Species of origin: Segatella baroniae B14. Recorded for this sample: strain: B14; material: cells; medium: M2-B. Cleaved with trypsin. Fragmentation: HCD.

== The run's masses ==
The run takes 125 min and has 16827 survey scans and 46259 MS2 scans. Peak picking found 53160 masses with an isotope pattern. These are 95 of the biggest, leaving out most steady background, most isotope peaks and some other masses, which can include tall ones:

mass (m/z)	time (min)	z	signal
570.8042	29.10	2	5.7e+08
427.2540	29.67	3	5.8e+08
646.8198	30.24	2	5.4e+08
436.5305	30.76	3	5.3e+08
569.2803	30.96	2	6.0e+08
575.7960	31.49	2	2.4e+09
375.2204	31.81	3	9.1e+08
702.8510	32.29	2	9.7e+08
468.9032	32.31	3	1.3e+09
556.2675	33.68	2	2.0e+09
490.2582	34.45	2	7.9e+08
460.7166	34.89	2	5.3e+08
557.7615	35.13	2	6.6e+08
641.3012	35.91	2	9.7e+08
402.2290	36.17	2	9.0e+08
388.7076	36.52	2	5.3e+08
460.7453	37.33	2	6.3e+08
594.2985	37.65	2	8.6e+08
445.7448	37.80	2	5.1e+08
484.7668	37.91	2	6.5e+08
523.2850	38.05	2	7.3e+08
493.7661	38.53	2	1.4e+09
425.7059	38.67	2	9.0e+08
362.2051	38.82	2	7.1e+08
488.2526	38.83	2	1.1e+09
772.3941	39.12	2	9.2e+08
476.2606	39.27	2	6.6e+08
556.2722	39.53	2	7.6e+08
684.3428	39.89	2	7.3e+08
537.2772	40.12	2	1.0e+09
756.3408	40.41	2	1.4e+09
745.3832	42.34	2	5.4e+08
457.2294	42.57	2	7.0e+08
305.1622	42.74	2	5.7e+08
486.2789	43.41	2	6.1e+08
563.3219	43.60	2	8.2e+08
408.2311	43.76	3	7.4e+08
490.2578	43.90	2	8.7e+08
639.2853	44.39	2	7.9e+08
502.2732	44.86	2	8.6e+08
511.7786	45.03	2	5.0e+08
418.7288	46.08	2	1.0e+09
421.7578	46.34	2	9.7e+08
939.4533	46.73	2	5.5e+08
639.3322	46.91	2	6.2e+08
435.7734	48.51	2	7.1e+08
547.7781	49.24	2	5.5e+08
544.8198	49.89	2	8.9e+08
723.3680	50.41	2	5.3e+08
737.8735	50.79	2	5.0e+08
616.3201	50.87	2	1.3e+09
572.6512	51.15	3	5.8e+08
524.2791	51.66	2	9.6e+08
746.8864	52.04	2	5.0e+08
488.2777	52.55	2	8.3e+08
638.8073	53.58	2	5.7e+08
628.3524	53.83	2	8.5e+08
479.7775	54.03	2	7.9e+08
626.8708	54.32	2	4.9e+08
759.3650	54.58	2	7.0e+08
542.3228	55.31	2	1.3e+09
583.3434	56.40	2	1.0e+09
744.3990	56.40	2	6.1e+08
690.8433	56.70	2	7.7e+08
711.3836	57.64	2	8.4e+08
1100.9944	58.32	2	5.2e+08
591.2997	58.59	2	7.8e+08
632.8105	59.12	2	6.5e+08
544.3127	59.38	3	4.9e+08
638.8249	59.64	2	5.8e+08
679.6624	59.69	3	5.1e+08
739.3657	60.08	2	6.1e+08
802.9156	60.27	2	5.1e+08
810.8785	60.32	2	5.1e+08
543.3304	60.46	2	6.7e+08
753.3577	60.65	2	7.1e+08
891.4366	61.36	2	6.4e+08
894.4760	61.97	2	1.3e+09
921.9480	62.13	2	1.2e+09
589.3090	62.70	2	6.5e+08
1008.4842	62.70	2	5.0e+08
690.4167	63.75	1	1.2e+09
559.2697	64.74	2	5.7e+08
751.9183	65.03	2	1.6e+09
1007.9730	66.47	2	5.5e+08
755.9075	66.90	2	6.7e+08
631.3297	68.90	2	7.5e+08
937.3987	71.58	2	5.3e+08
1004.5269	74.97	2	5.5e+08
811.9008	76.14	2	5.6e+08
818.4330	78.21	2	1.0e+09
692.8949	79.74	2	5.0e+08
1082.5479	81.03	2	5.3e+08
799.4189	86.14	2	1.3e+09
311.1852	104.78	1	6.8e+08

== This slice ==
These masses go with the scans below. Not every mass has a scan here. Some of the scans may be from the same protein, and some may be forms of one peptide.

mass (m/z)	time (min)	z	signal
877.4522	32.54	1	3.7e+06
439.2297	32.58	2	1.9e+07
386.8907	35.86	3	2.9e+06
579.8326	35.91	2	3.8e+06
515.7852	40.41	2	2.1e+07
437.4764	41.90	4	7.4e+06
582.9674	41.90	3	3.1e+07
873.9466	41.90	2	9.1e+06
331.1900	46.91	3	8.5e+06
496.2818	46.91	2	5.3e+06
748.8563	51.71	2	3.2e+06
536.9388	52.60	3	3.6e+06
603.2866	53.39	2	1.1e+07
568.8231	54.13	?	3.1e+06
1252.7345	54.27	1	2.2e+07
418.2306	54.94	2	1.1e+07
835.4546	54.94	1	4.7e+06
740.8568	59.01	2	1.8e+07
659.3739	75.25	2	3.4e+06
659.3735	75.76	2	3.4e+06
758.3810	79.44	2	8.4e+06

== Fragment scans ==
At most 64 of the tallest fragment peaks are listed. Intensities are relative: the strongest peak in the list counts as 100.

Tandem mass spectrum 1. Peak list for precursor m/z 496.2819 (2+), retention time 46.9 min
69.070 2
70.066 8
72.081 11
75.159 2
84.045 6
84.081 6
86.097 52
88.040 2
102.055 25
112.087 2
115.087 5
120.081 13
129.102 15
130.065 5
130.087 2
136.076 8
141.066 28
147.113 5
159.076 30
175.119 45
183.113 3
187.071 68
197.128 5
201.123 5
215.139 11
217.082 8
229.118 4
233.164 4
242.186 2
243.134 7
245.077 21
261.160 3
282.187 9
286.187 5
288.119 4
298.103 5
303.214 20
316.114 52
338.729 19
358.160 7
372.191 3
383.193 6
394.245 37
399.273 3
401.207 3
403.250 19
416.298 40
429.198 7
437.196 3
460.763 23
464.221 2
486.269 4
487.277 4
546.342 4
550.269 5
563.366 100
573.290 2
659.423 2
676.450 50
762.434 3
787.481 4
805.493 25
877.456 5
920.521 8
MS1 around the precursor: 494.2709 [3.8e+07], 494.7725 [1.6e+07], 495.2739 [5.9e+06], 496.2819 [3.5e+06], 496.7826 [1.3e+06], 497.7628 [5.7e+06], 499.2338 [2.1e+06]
Annotated peaks: imm(E-H2O) 84.045; imm(K-NH3) 84.081; imm(L/I) 86.097; imm(D) 88.040; imm(E) 102.055; imm(R-NH3) 112.087; imm(F) 120.081; a2 159.076; y1 175.119; b2 187.071; internal EL-CO 215.139; internal DE-CO 217.082; internal LF-CO 233.164; internal LK 242.186; internal EL 243.134; internal DE 245.077; internal LF 261.160; y4++ 282.187; y2-NH3 286.187; a3 288.119; b3-H2O 298.103; y2 303.214; b3 316.114; y5++ 338.729; internal DEL 358.160; y6-H2O++ 394.245; y3-NH3 399.273; y6++ 403.250; y3 416.298; b4 429.198; y7++ 460.763; precursor-H2O++ 487.277; y4-NH3 546.342; y4 563.366; y5-NH3 659.423; y5 676.450; y6-H2O 787.481; y6 805.493; y7 920.521
Rank 1: ADELFLKR (prob. 0.99)
From: Membrane-bound lytic murein transglycosylase D (PBR_0735, D8DT56, Segatella baroniae)

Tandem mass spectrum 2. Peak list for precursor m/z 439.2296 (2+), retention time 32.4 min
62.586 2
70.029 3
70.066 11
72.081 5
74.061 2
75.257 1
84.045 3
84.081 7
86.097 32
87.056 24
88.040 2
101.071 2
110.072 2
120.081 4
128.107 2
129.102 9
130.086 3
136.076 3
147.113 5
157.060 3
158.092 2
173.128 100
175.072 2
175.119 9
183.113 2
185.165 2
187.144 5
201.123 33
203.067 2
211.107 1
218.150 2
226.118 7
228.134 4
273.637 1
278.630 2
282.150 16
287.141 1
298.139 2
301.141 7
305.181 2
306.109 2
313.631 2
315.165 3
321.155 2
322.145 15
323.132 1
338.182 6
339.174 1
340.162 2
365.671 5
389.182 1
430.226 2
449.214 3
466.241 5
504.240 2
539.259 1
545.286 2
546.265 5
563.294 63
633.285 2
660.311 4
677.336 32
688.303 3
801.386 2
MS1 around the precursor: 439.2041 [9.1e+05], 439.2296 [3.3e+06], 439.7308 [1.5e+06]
Annotated peaks: imm(P) 70.066; imm(Q-NH3) 84.045; imm(L/I) 86.097; imm(N) 87.056; imm(Q) 101.071; imm(Y) 136.076; y1-NH3 158.092; a2 173.128; y1 175.119; b2-H2O 183.113; b2 201.123; internal PQ 226.118; internal LN 228.134; y4-NH3++ 273.637; y4++ 282.150; b3-NH3 298.139; b3 315.165; y2-NH3 321.155; y2 338.182; y5++ 339.174; internal NPQ 340.162; internal PQY 389.182; precursor-H2O++ 430.226; y3-NH3 449.214; y3 466.241; y4-H2O 545.286; y4-NH3 546.265; y4 563.294; y5-NH3 660.311; y5 677.336
Rank 1: SLNPQYR (prob. 0.99)
From: Membrane-bound lytic murein transglycosylase D (PBR_0735, D8DT56, Segatella baroniae)

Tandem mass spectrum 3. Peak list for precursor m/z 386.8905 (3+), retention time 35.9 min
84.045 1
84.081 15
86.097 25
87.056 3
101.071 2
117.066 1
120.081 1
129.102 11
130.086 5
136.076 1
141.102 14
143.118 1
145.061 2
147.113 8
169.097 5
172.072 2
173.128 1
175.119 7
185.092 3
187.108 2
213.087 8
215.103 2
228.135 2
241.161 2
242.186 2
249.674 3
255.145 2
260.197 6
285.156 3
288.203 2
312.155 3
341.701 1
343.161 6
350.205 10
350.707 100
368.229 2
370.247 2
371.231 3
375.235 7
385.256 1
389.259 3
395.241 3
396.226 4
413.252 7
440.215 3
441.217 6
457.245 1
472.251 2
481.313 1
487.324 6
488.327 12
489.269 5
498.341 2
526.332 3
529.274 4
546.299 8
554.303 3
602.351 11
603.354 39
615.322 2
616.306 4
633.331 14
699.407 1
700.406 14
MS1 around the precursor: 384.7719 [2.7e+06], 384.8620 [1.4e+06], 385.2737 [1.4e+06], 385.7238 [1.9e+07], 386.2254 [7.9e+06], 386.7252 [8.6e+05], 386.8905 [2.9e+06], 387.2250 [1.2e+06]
Annotated peaks: imm(K-NH3) 84.081; imm(L/I) 86.097; imm(N) 87.056; y1 175.119; b2 242.186; internal LNG 285.156; y2 288.203; y3 375.235; a4 385.256; b4-H2O 395.241; b4-NH3 396.226; b4 413.252; y4-NH3 472.251; a5 498.341; b5 526.332; y5-NH3 529.274; y5 546.299; y6-H2O 615.322; y6-NH3 616.306; y6 633.331
Rank 1: KLNGISGNSIR (prob. 0.99)
From: Membrane-bound lytic murein transglycosylase D (PBR_0735, D8DT56, Segatella baroniae)

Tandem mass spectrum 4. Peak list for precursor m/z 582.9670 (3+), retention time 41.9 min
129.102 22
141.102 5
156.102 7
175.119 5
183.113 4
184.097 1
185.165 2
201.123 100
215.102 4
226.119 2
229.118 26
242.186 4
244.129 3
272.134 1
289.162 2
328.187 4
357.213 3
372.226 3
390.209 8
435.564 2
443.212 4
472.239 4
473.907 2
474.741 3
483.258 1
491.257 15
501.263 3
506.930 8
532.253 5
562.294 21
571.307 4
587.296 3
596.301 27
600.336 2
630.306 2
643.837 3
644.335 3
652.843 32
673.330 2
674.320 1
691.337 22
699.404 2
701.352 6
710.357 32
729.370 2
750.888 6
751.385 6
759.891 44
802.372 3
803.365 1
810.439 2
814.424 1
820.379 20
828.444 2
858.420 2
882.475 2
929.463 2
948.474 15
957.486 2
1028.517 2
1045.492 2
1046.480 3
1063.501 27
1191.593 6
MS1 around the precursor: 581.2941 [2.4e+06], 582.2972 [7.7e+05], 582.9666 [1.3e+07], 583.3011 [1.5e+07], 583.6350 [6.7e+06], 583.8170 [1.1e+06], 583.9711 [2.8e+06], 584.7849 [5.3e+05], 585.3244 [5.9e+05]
Annotated peaks: y1 175.119; a2 201.123; internal VD 215.102; b2 229.118; internal IK 242.186; internal KD 244.129; y2-NH3 272.134; y2 289.162; b3 328.187; internal DIK 357.213; internal KDK 372.226; y3 390.209; b4 443.212; internal DIKD 472.239; y12+++ 473.907; y8++ 474.741; y4 491.257; internal KDKE 501.263; y13+++ 506.930; y9++ 532.253; y5 562.294; y10-H2O++ 587.296; y10++ 596.301; y11-H2O++ 643.837; y11-NH3++ 644.335; y11++ 652.843; y6-H2O 673.330; y6 691.337; y12-H2O++ 701.352; y12++ 710.357; y13-H2O++ 750.888; y13-NH3++ 751.385; y13++ 759.891; y7-H2O 802.372; y7 820.379; y8 948.474; y9-H2O 1045.492; y9-NH3 1046.480; y9 1063.501; y10 1191.593
Rank 1: DIVDIKDKEEATTNR (prob. 0.99)
From: Membrane-bound lytic murein transglycosylase D (PBR_0735, D8DT56, Segatella baroniae)

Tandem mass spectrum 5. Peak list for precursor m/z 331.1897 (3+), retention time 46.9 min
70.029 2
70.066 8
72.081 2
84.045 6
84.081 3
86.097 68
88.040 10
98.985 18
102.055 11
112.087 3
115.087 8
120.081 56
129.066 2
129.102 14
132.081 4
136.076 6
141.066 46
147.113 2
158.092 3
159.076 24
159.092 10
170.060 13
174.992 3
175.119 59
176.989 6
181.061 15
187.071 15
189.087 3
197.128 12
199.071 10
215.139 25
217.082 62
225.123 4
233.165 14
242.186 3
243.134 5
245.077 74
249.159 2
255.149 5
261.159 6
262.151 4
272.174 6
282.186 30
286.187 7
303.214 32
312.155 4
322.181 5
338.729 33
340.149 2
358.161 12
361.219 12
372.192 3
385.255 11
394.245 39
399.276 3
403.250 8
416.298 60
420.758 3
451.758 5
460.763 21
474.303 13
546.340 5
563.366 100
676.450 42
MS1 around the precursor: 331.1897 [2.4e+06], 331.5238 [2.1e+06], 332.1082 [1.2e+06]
The same neutral mass as scan 1, at another charge and at about the same time. Shared peaks include scan 1's y2, y3, y4, y4++, y5, y5++, y6++ and y7++.
Annotated peaks: imm(E-H2O) 84.045; imm(K-NH3) 84.081; imm(L/I) 86.097; imm(D) 88.040; imm(E) 102.055; imm(R-NH3) 112.087; imm(F) 120.081; y1-NH3 158.092; a2 159.076; y1 175.119; b2 187.071; internal EL-CO 215.139; internal DE-CO 217.082; internal EL-H2O 225.123; internal LF-CO 233.165; internal LK 242.186; internal EL 243.134; internal DE 245.077; internal LF 261.159; y4++ 282.186; y2-NH3 286.187; y2 303.214; y5++ 338.729; internal DEL-H2O 340.149; internal DEL 358.161; y6-H2O++ 394.245; y3-NH3 399.276; y6++ 403.250; y3 416.298; y7-H2O++ 451.758; y7++ 460.763; y4-NH3 546.340; y4 563.366; y5 676.450
Rank 1: ADELFLKR (prob. 0.99)
From: Membrane-bound lytic murein transglycosylase D (PBR_0735, D8DT56, Segatella baroniae)

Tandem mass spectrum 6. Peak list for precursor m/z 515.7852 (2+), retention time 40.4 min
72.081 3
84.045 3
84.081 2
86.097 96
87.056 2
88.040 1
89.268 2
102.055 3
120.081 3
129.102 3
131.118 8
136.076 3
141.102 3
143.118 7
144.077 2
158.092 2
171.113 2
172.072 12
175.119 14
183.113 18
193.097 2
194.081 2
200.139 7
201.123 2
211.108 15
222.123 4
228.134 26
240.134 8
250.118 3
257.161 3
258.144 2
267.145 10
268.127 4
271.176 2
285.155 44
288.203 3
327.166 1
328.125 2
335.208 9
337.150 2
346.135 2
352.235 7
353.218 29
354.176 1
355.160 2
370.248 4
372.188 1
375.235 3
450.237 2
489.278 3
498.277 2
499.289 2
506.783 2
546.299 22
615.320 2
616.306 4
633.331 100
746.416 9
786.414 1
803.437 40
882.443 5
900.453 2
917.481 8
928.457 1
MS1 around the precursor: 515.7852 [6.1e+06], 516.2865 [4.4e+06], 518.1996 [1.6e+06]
Relative to scan 3, this peptide measures about 128.09 Da lighter. The peaks in common include that scan's y1, y2, y3, y5 and y6. Moved by the same mass: scan 3's b4 to 285.155 (b3 here).
Annotated peaks: imm(L/I) 86.097; imm(N) 87.056; internal GI-CO 143.118; internal NG-CO 144.077; y1-NH3 158.092; internal GI 171.113; internal NG 172.072; y1 175.119; internal IS-H2O 183.113; a2 200.139; internal IS 201.123; b2-NH3 211.108; b2 228.134; internal GIS-H2O 240.134; a3 257.161; internal GIS 258.144; b3-H2O 267.145; b3-NH3 268.127; y2-NH3 271.176; b3 285.155; y2 288.203; internal SGNS 346.135; internal NGIS 372.188; y3 375.235; y9-H2O++ 450.237; y4 489.278; precursor-H2O++ 506.783; y5 546.299; y6-H2O 615.320; y6-NH3 616.306; y6 633.331; y7 746.416; y8-NH3 786.414; y8 803.437; y9-NH3 900.453; y9 917.481
Rank 1: LNGISGNSIR (prob. 0.99)
From: Membrane-bound lytic murein transglycosylase D (PBR_0735, D8DT56, Segatella baroniae)

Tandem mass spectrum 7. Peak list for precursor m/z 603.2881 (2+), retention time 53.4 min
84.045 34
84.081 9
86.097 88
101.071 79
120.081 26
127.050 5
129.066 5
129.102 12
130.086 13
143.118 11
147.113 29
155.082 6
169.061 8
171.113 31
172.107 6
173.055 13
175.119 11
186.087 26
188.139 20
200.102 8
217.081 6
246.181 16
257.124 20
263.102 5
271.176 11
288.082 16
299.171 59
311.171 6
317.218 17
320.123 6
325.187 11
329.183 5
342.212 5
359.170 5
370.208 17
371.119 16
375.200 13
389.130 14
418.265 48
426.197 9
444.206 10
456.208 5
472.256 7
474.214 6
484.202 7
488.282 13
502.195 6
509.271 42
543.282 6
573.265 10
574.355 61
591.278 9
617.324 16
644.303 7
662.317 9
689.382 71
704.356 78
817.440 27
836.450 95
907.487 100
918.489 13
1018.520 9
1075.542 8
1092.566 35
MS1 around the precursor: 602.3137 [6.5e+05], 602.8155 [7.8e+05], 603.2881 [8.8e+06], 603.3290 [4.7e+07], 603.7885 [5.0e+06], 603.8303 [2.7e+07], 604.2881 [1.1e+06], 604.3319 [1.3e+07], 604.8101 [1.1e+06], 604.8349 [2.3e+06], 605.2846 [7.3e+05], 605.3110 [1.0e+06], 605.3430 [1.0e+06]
Annotated peaks: imm(E-H2O) 84.045; imm(L/I) 86.097; b2 173.055; y1 175.119; b3 288.082; b4-H2O 371.119; y3 375.200; b4 389.130; b5-H2O 484.202; y4 488.282; y5 617.324; y6 704.356; y7 817.440; y8 918.489
Rank 1: N[+0.9840]GDTLSEIAER (prob. 0.99)
From: Membrane-bound lytic murein transglycosylase D (PBR_0735, D8DT56, Segatella baroniae)

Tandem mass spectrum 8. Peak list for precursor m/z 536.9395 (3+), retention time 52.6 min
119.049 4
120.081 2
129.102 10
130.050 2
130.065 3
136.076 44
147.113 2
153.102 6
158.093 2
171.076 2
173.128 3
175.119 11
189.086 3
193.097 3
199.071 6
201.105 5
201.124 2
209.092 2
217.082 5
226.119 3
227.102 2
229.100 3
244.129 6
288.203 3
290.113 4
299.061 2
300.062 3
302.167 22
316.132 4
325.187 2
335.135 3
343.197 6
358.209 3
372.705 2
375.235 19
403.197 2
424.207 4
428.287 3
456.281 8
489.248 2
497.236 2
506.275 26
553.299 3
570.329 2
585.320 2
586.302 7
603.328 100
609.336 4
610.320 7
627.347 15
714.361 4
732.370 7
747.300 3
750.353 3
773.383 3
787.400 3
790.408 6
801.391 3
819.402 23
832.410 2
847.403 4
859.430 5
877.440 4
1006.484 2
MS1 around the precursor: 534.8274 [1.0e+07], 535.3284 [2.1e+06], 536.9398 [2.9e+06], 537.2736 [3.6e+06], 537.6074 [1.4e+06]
Annotated peaks: imm(Y) 136.076; y1-NH3 158.093; internal SI-CO 173.128; y1 175.119; internal SE-CO 189.086; internal SE-H2O 199.071; internal PM-CO 201.105; internal SI 201.124; internal SE 217.082; b2-H2O 226.119; b2-NH3 227.102; internal PM 229.100; b2 244.129; y2 288.203; y5++ 302.167; internal PMS 316.132; b3-H2O 325.187; internal NGY 335.135; b3 343.197; y3-NH3 358.209; y3 375.235; a4 428.287; b4 456.281; y4-NH3 489.248; y4 506.275; b5-NH3 553.299; b5 570.329; y5-H2O 585.320; y5-NH3 586.302; y5 603.328; b6-H2O 609.336; b6-NH3 610.320; b6 627.347; y6-H2O 714.361; y6 732.370; b7-NH3 773.383; b7 790.408; y7-H2O 801.391; y7 819.402; b8-H2O 859.430; b8 877.440; b9 1006.484
Rank 1: KDVINGYSEPMSIR (prob. 0.99)
From: Membrane-bound lytic murein transglycosylase D (PBR_0735, D8DT56, Segatella baroniae)

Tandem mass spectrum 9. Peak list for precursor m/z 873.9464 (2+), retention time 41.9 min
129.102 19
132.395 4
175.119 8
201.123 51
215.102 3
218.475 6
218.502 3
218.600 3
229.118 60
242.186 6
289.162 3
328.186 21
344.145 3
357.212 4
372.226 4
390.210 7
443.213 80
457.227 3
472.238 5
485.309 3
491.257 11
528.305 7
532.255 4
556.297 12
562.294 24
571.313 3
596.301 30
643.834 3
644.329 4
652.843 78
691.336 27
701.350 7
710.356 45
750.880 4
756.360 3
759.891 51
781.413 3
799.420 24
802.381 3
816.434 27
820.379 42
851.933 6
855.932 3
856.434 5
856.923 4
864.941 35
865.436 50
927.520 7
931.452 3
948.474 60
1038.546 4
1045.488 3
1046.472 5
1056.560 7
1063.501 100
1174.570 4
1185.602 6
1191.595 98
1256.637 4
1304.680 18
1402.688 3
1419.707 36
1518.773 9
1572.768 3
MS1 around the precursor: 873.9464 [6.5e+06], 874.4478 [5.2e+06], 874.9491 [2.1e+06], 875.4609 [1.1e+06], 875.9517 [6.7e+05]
The same neutral mass as scan 4, at another charge and at about the same time. Recurring here: scan 4's y8, y9, y9++, y10, y10++, y11++, y12++ and y13++.
Annotated peaks: y1 175.119; a2 201.123; internal VD 215.102; b2 229.118; internal IK 242.186; y2 289.162; b3 328.186; internal DIK 357.212; internal KDK 372.226; y3 390.210; b4 443.213; internal DIKD 472.238; internal IKDK 485.309; y4 491.257; a5 528.305; y9++ 532.255; b5 556.297; y5 562.294; y10++ 596.301; y11-H2O++ 643.834; y11-NH3++ 644.329; y11++ 652.843; y6 691.336; y12-H2O++ 701.350; y12++ 710.356; y13-H2O++ 750.880; y13++ 759.891; b7-H2O 781.413; b7 799.420; y14++ 816.434; y7 820.379; precursor-H2O++ 864.941; precursor-NH3++ 865.436; b8 927.520; y8-NH3 931.452; y8 948.474; b9-H2O 1038.546; y9-H2O 1045.488; y9-NH3 1046.472; b9 1056.560; y9 1063.501; y10-NH3 1174.570; b10 1185.602; y10 1191.595; b11 1256.637; y11 1304.680; y12-NH3 1402.688; y12 1419.707; y13 1518.773; b14 1572.768
Rank 1: DIVDIKDKEEATTNR (prob. 0.99)
From: Membrane-bound lytic murein transglycosylase D (PBR_0735, D8DT56, Segatella baroniae)

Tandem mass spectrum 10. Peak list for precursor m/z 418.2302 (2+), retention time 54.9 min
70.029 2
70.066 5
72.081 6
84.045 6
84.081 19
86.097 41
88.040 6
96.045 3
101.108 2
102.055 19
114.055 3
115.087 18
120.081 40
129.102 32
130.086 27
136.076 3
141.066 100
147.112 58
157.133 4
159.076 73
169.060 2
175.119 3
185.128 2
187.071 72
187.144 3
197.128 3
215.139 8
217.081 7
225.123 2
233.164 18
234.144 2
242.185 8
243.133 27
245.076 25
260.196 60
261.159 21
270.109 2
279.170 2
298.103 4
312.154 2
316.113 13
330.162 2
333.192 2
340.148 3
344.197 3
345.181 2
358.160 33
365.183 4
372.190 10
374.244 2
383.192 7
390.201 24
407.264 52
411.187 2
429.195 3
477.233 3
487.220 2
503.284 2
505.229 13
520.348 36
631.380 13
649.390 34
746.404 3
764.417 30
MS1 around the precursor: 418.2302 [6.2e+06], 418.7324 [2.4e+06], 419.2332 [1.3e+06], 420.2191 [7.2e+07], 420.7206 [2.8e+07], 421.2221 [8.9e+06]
Relative to scan 5, this peptide measures about 156.10 Da lighter. Shared peaks include scan 5's b2. Shifted by that mass: scan 5's y2 to 147.112 (y1 here), y3 to 260.196 (y2 here), y4 to 407.264 (y3 here), y5 to 520.348 (y4 here).
Annotated peaks: imm(E-H2O) 84.045; imm(K-NH3) 84.081; imm(L/I) 86.097; imm(D) 88.040; imm(K) 101.108; imm(E) 102.055; imm(F) 120.081; y1-H2O 129.102; y1-NH3 130.086; y1 147.112; a2 159.076; b2-H2O 169.060; b2 187.071; internal EL-CO 215.139; internal DE-CO 217.081; internal EL-H2O 225.123; internal LF-CO 233.164; y2-H2O 242.185; internal EL 243.133; internal DE 245.076; y2 260.196; internal LF 261.159; b3-H2O 298.103; b3 316.113; internal DEL-H2O 340.148; internal DEL 358.160; internal ELF-H2O 372.190; internal LFL 374.244; internal ELF 390.201; y3 407.264; b4-H2O 411.187; b4 429.195; internal ELFL 503.284; internal DELF 505.229; y4 520.348; y5-H2O 631.380; y5 649.390; y6-H2O 746.404; y6 764.417
Rank 1: ADELFLK (prob. 0.99)
From: Membrane-bound lytic murein transglycosylase D (PBR_0735, D8DT56, Segatella baroniae)

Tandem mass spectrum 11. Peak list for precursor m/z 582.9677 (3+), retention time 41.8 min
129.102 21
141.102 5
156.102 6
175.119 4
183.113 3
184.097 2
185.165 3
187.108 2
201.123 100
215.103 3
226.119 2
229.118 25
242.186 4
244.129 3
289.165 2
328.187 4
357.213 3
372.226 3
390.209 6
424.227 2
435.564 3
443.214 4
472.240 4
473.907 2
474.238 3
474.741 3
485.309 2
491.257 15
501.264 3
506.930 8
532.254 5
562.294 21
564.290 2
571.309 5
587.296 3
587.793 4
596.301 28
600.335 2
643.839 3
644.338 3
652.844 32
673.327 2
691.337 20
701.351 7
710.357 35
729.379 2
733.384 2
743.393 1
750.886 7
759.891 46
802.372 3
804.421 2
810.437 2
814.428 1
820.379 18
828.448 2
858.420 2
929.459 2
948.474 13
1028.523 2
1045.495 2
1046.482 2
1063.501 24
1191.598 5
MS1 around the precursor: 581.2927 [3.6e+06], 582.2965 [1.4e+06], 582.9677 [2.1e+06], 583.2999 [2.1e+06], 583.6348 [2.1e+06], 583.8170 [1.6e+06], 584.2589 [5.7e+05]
Same precursor as scan 4 and at about the same time. The peaks in common include scan 4's y9++, y10, y10++, y11++, y12++, y12+++, y13++ and y13+++.
Annotated peaks: y1 175.119; internal VD-CO 187.108; a2 201.123; internal VD 215.103; b2 229.118; internal IK 242.186; internal KD 244.129; y2 289.165; b3 328.187; internal DIK 357.213; internal KDK 372.226; y3 390.209; b4 443.214; internal DIKD 472.240; y12+++ 473.907; y12+++ isotope 474.238; y8++ 474.741; internal IKDK 485.309; y4 491.257; internal KDKE 501.264; y13+++ 506.930; y9++ 532.254; y5 562.294; y10-H2O++ 587.296; y10-NH3++ 587.793; y10++ 596.301; y11-H2O++ 643.839; y11-H2O++ isotope 644.338; y11++ 652.844; y6-H2O 673.327; y6 691.337; y12-H2O++ 701.351; y12++ 710.357; y13-H2O++ 750.886; y13++ 759.891; y7-H2O 802.372; y7 820.379; y8 948.474; y9-H2O 1045.495; y9-NH3 1046.482; y9 1063.501; y10 1191.598
Rank 1: DIVDIKDKEEATTNR (prob. 0.99)
From: Membrane-bound lytic murein transglycosylase D (PBR_0735, D8DT56, Segatella baroniae)

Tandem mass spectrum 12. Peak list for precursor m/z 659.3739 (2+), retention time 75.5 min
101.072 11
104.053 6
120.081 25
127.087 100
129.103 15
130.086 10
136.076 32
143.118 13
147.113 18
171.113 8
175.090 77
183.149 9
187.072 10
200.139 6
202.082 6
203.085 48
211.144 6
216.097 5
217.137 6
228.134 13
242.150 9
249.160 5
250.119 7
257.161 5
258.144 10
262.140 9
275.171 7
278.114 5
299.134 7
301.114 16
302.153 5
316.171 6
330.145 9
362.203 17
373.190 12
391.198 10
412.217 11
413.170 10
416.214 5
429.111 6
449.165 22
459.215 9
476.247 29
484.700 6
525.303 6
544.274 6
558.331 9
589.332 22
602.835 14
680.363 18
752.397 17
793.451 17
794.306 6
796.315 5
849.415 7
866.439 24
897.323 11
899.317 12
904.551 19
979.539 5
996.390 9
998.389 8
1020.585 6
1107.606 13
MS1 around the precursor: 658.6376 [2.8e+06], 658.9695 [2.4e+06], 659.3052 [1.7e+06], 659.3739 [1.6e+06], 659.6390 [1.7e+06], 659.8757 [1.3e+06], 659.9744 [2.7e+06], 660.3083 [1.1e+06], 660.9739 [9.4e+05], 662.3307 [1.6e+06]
Annotated peaks: imm(F) 120.081; y1-H2O 129.103; y1-NH3 130.086; y1 147.113; a2 183.149; b2 211.144; y2 262.140; b4 412.217; b5 525.303; y11++ 602.835; y6 680.363; y7 793.451; y9 1020.585; y10 1107.606
Rank 1: LPSNLIGTFIDK (prob. 0.99)
From: Membrane-bound lytic murein transglycosylase D (PBR_0735, D8DT56, Segatella baroniae)

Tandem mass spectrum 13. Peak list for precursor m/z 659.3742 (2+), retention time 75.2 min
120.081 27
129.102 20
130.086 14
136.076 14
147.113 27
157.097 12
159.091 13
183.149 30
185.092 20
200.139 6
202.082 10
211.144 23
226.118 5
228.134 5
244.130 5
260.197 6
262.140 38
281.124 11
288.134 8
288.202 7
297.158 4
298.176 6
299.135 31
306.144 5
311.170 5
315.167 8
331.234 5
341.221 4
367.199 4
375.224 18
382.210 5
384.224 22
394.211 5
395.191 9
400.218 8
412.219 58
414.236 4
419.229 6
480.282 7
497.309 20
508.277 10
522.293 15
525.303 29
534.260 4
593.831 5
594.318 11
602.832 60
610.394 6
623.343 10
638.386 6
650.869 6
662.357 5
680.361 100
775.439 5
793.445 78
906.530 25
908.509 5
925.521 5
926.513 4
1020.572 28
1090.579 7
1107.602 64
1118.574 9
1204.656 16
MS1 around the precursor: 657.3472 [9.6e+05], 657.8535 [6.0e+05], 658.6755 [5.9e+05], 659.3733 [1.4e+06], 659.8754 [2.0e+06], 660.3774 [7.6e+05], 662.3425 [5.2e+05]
The same precursor as scan 12 and at about the same time. Shared peaks include scan 12's b5, y1, y2, y6, y7, y9, y10 and y11++.
Annotated peaks: imm(F) 120.081; y1-H2O 129.102; y1-NH3 130.086; y1 147.113; internal PS-CO 157.097; a2 183.149; internal PS 185.092; internal NL-CO 200.139; internal SN 202.082; b2 211.144; internal NL 228.134; y2-H2O 244.130; y2 262.140; internal PSN-H2O 281.124; internal GTF-H2O 288.134; internal SNL-H2O 297.158; b3 298.176; internal PSN 299.135; internal GTF 306.144; internal SNL 315.167; internal NLI 341.221; y3 375.224; a4 384.224; b4-H2O 394.211; b4-NH3 395.191; b4 412.219; internal IGTF 419.229; a5 497.309; b5-NH3 508.277; y4 522.293; b5 525.303; y11-H2O++ 593.831; y11-NH3++ 594.318; y11++ 602.832; a6 610.394; y5 623.343; b6 638.386; y6-H2O 662.357; y6 680.361; y7-H2O 775.439; y7 793.445; y8 906.530; b9-H2O 925.521; y9 1020.572; y10-NH3 1090.579; y10 1107.602; y11 1204.656
Rank 1: LPSNLIGTFIDK (prob. 0.99)
From: Membrane-bound lytic murein transglycosylase D (PBR_0735, D8DT56, Segatella baroniae)

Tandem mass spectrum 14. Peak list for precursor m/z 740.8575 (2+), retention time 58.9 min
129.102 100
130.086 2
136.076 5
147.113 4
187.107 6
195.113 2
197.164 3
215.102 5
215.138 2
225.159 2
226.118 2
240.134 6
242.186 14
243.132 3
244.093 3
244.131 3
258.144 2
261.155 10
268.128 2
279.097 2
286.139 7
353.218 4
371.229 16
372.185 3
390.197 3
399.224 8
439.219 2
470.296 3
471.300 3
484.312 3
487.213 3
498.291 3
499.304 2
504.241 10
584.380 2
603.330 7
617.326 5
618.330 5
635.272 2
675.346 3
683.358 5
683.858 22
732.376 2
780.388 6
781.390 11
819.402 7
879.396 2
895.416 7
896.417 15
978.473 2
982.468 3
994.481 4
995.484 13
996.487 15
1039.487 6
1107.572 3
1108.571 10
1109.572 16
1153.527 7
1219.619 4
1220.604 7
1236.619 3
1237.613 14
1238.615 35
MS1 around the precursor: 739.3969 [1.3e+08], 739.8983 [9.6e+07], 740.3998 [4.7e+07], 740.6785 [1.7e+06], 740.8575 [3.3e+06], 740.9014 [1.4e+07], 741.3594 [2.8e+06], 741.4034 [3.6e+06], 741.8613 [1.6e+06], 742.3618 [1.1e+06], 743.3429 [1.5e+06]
Against scan 8, this peptide measures about 128.10 Da lighter. The peaks in common include scan 8's y5, y6 and y7. Moved by the same mass: scan 8's b3 to 215.102 (b2 here).
Annotated peaks: imm(Y) 136.076; a2 187.107; b2 215.102; y5 603.330; y6 732.376; y7 819.402; y8 982.468; y9 1039.487; y10 1153.527
Rank 1: DVINGYSEPMSIR (prob. 0.90)
From: Membrane-bound lytic murein transglycosylase D (PBR_0735, D8DT56, Segatella baroniae)
Apparently also in the isolation window: IKELVDYLNENK (2+), giving y1 147.113; b2 242.186; y2 261.155; b3 371.229; y3 390.197; b4 484.312; y4 504.241; y5 617.326; y6 780.388; y7 895.416; y8 994.481; y9 1107.572; y10 1236.619

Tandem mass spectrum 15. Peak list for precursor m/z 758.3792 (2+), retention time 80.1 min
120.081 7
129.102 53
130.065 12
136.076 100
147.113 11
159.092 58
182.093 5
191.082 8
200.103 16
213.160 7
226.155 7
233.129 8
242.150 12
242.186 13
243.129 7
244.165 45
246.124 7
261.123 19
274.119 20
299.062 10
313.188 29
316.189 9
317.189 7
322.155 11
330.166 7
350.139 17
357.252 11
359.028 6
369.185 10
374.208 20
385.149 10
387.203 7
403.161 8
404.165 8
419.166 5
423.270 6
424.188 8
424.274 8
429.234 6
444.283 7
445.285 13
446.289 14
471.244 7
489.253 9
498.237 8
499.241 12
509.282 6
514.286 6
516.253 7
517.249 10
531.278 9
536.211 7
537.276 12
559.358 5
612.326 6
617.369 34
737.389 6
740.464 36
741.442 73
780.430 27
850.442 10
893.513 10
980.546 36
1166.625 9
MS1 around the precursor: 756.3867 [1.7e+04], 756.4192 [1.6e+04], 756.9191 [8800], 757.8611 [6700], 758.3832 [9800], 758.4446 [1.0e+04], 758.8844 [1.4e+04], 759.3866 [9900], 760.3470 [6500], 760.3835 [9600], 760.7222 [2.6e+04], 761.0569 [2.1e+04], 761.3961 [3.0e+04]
Annotated peaks: y1-H2O 129.102; imm(Y) 136.076; y1 147.113; imm(W) 159.092; y2-H2O 226.155; y2 244.165; b3 350.139; y3 357.252; internal IYP 374.208; internal WSI 387.203; internal YPY 424.188; b4 536.211; y5 617.369; y6 780.430; y7 893.513; y8 980.546; y9 1166.625
Rank 1: ADYWSIYPYLPK (prob. 0.99)
From: Membrane-bound lytic murein transglycosylase D (PBR_0735, D8DT56, Segatella baroniae)

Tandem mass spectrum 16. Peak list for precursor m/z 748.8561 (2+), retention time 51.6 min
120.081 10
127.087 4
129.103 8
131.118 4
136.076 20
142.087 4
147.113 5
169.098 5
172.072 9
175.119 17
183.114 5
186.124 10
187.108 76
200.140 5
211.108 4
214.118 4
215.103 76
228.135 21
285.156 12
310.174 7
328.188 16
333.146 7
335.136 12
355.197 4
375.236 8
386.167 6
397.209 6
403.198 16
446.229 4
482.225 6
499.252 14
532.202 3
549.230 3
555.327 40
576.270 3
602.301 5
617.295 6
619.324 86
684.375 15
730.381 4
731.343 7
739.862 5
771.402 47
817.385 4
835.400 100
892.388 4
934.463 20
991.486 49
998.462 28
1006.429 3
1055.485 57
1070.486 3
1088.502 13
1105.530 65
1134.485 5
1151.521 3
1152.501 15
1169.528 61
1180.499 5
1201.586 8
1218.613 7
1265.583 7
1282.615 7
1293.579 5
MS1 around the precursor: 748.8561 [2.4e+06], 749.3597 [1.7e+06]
Relative to scan 14, this peptide measures about 16.00 Da heavier. The peaks in common include that scan's b2. Moved by the same mass: that scan's y5 to 619.324, y7 to 835.400, y8 to 998.462, y9 to 1055.485, y10 to 1169.528.
Annotated peaks: imm(Y) 136.076; internal NG 172.072; y1 175.119; a2 187.108; internal IN-CO 200.140; b2 215.103; internal IN 228.135; internal ING 285.156; b3-H2O 310.174; b3 328.188; internal NGY 335.136; y3 375.236; b5-NH3 482.225; b5 499.252; y5-CH4SO 555.327; y5-NH3 602.301; y5 619.324; b7-H2O 731.343; y7-CH4SO 771.402; y7-H2O 817.385; y7 835.400; y8-CH4SO 934.463; y9-CH4SO 991.486; y8 998.462; y9 1055.485; y10-CH4SO 1105.530; y10-H2O 1151.521; y10-NH3 1152.501; y10 1169.528; y11-CH4SO 1218.613; y11-NH3 1265.583; y11 1282.615
Rank 1: DVINGYSEPM[+15.9949]SIR (prob. 0.99)
From: Membrane-bound lytic murein transglycosylase D (PBR_0735, D8DT56, Segatella baroniae)

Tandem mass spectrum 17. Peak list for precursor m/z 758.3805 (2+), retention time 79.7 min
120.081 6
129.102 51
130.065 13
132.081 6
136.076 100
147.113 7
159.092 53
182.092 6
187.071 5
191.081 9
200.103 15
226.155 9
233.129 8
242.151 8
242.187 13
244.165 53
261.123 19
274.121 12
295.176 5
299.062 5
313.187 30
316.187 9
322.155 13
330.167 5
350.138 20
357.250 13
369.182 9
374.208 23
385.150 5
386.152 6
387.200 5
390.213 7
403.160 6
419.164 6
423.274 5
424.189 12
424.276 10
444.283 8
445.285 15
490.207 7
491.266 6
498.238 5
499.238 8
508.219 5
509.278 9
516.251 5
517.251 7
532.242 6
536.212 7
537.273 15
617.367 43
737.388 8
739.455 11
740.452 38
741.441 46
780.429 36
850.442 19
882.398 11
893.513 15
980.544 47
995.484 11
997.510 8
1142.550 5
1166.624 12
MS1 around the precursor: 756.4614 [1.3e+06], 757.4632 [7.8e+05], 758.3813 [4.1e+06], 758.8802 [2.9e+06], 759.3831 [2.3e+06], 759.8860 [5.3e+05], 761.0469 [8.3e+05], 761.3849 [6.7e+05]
Same precursor as scan 15 and at about the same time. The peaks in common include scan 15's y1, y2, y3, y5, y6, y7, y8 and y9.
Annotated peaks: y1-H2O 129.102; imm(Y) 136.076; y1 147.113; imm(W) 159.092; b2 187.071; y2-H2O 226.155; internal YP-CO 233.129; y2 244.165; internal YP 261.123; internal WS 274.121; b3 350.138; y3 357.250; internal IYP 374.208; internal WSI 387.200; internal YPY 424.189; a4 508.219; b4 536.212; internal IYPY 537.273; y5 617.367; y6 780.429; y7 893.513; y8 980.544; y9 1166.624
Rank 1: ADYWSIYPYLPK (prob. 0.99)
From: Membrane-bound lytic murein transglycosylase D (PBR_0735, D8DT56, Segatella baroniae)

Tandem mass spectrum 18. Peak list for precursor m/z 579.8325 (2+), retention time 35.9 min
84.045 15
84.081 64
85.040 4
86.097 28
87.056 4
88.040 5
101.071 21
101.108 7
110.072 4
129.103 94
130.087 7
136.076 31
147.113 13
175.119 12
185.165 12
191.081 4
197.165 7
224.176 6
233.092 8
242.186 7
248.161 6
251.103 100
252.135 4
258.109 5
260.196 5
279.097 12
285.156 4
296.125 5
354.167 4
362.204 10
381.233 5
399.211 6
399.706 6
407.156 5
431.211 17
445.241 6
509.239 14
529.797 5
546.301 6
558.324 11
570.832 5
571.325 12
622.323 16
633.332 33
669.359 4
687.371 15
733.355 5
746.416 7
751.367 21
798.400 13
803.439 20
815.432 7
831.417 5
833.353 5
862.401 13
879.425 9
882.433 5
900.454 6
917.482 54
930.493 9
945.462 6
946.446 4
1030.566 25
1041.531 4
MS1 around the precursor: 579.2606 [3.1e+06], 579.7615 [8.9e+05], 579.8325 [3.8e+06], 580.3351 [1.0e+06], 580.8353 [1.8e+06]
Same neutral mass as scan 3, at another charge and at about the same time. Shared peaks include that scan's b2, y1, y5 and y6.
Annotated peaks: imm(K-NH3) 84.081; imm(L/I) 86.097; imm(N) 87.056; a1 101.108; y1 175.119; b2-H2O 224.176; b2 242.186; internal LNG 285.156; y5 546.301; precursor-H2O++ 570.832; precursor-NH3++ 571.325; y6 633.332; y7 746.416; y8 803.439; y9-NH3 900.454; y9 917.482; y10 1030.566
Rank 1: KLNGISGNSIR (prob. 0.99)
From: Membrane-bound lytic murein transglycosylase D (PBR_0735, D8DT56, Segatella baroniae)
Apparently also in the isolation window: DYQELM[+15.9949]NTK (2+), giving y1 147.113; y2 248.161; b2 279.097; y3 362.204; b3 407.156; y4 509.239; y5 622.323; y6 751.367; y7 879.425

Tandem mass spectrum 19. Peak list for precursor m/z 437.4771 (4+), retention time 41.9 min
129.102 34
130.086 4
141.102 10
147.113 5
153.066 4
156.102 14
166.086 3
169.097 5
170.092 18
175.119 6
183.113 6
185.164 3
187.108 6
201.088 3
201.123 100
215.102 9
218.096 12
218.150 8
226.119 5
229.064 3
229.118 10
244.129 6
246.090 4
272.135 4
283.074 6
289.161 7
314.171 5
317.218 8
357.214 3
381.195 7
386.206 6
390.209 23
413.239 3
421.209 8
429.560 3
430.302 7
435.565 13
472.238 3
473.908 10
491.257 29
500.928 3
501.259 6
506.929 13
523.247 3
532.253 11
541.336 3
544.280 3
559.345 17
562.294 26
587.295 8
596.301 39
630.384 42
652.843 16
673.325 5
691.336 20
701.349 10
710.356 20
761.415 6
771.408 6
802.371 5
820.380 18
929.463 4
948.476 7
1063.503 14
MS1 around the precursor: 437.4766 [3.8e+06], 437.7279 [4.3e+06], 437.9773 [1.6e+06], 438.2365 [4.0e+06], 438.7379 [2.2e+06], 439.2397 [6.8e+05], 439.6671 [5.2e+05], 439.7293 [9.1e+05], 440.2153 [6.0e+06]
The same neutral mass as scan 4, in a different charge state and at about the same time. The peaks in common include that scan's y8, y9, y9++, y10++, y11++, y12++, y12+++ and y13+++.
Annotated peaks: y1 175.119; internal VD-CO 187.108; internal EA 201.088; a2 201.123; internal VD 215.102; b2 229.118; internal KD 244.129; y2-NH3 272.135; y2 289.161; internal DIK 357.214; y3 390.209; y11+++ 435.565; internal DIKD 472.238; y12+++ 473.908; y4 491.257; y13+++ 506.929; y9-H2O++ 523.247; y9++ 532.253; y5-H2O 544.280; y5 562.294; y10-H2O++ 587.295; y10++ 596.301; y11++ 652.843; y6-H2O 673.325; y6 691.336; y12-H2O++ 701.349; y12++ 710.356; y7-H2O 802.371; y7 820.380; y8 948.476; y9 1063.503
Rank 1: DIVDIKDKEEATTNR (prob. 0.99)
From: Membrane-bound lytic murein transglycosylase D (PBR_0735, D8DT56, Segatella baroniae)
Apparently also in the isolation window: NMAEIVAK (2+), giving y1 147.113; y2 218.150; b2 246.090; y3 317.218; y4 430.302; y5 559.345; y6 630.384

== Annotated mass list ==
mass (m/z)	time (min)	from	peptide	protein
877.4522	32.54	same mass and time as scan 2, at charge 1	SLNPQYR	Membrane-bound lytic murein transglycosylase D (D8DT56)
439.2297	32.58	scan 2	SLNPQYR	Membrane-bound lytic murein transglycosylase D (D8DT56)
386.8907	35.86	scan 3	KLNGISGNSIR	Membrane-bound lytic murein transglycosylase D (D8DT56)
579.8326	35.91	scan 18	KLNGISGNSIR	Membrane-bound lytic murein transglycosylase D (D8DT56)
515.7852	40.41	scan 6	LNGISGNSIR	Membrane-bound lytic murein transglycosylase D (D8DT56)
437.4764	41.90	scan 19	DIVDIKDKEEATTNR	Membrane-bound lytic murein transglycosylase D (D8DT56)
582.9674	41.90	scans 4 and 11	DIVDIKDKEEATTNR	Membrane-bound lytic murein transglycosylase D (D8DT56)
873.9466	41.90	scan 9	DIVDIKDKEEATTNR	Membrane-bound lytic murein transglycosylase D (D8DT56)
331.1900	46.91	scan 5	ADELFLKR	Membrane-bound lytic murein transglycosylase D (D8DT56)
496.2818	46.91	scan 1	ADELFLKR	Membrane-bound lytic murein transglycosylase D (D8DT56)
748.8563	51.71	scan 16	DVINGYSEPM[+15.9949]SIR	Membrane-bound lytic murein transglycosylase D (D8DT56)
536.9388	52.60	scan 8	KDVINGYSEPMSIR	Membrane-bound lytic murein transglycosylase D (D8DT56)
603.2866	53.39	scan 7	N[+0.9840]GDTLSEIAER	Membrane-bound lytic murein transglycosylase D (D8DT56)
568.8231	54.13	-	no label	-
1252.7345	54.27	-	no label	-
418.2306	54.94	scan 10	ADELFLK	Membrane-bound lytic murein transglycosylase D (D8DT56)
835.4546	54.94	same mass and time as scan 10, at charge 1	ADELFLK	Membrane-bound lytic murein transglycosylase D (D8DT56)
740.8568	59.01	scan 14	DVINGYSEPMSIR	Membrane-bound lytic murein transglycosylase D (D8DT56)
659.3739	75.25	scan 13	LPSNLIGTFIDK	Membrane-bound lytic murein transglycosylase D (D8DT56)
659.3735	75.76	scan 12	LPSNLIGTFIDK	Membrane-bound lytic murein transglycosylase D (D8DT56)
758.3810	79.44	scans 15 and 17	ADYWSIYPYLPK	Membrane-bound lytic murein transglycosylase D (D8DT56)

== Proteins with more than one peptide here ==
- Scans 1, 2, 3, 4, 5, 6, 7, 8, 9, 10, 11, 12, 13, 14, 15, 16, 17, 18 and 19: 11 peptides of Membrane-bound lytic murein transglycosylase D (PBR_0735, D8DT56, Segatella baroniae). These scans cover residues 240-251, 313-345, 354-376, 411-421 and 431-441 of its 449 residues.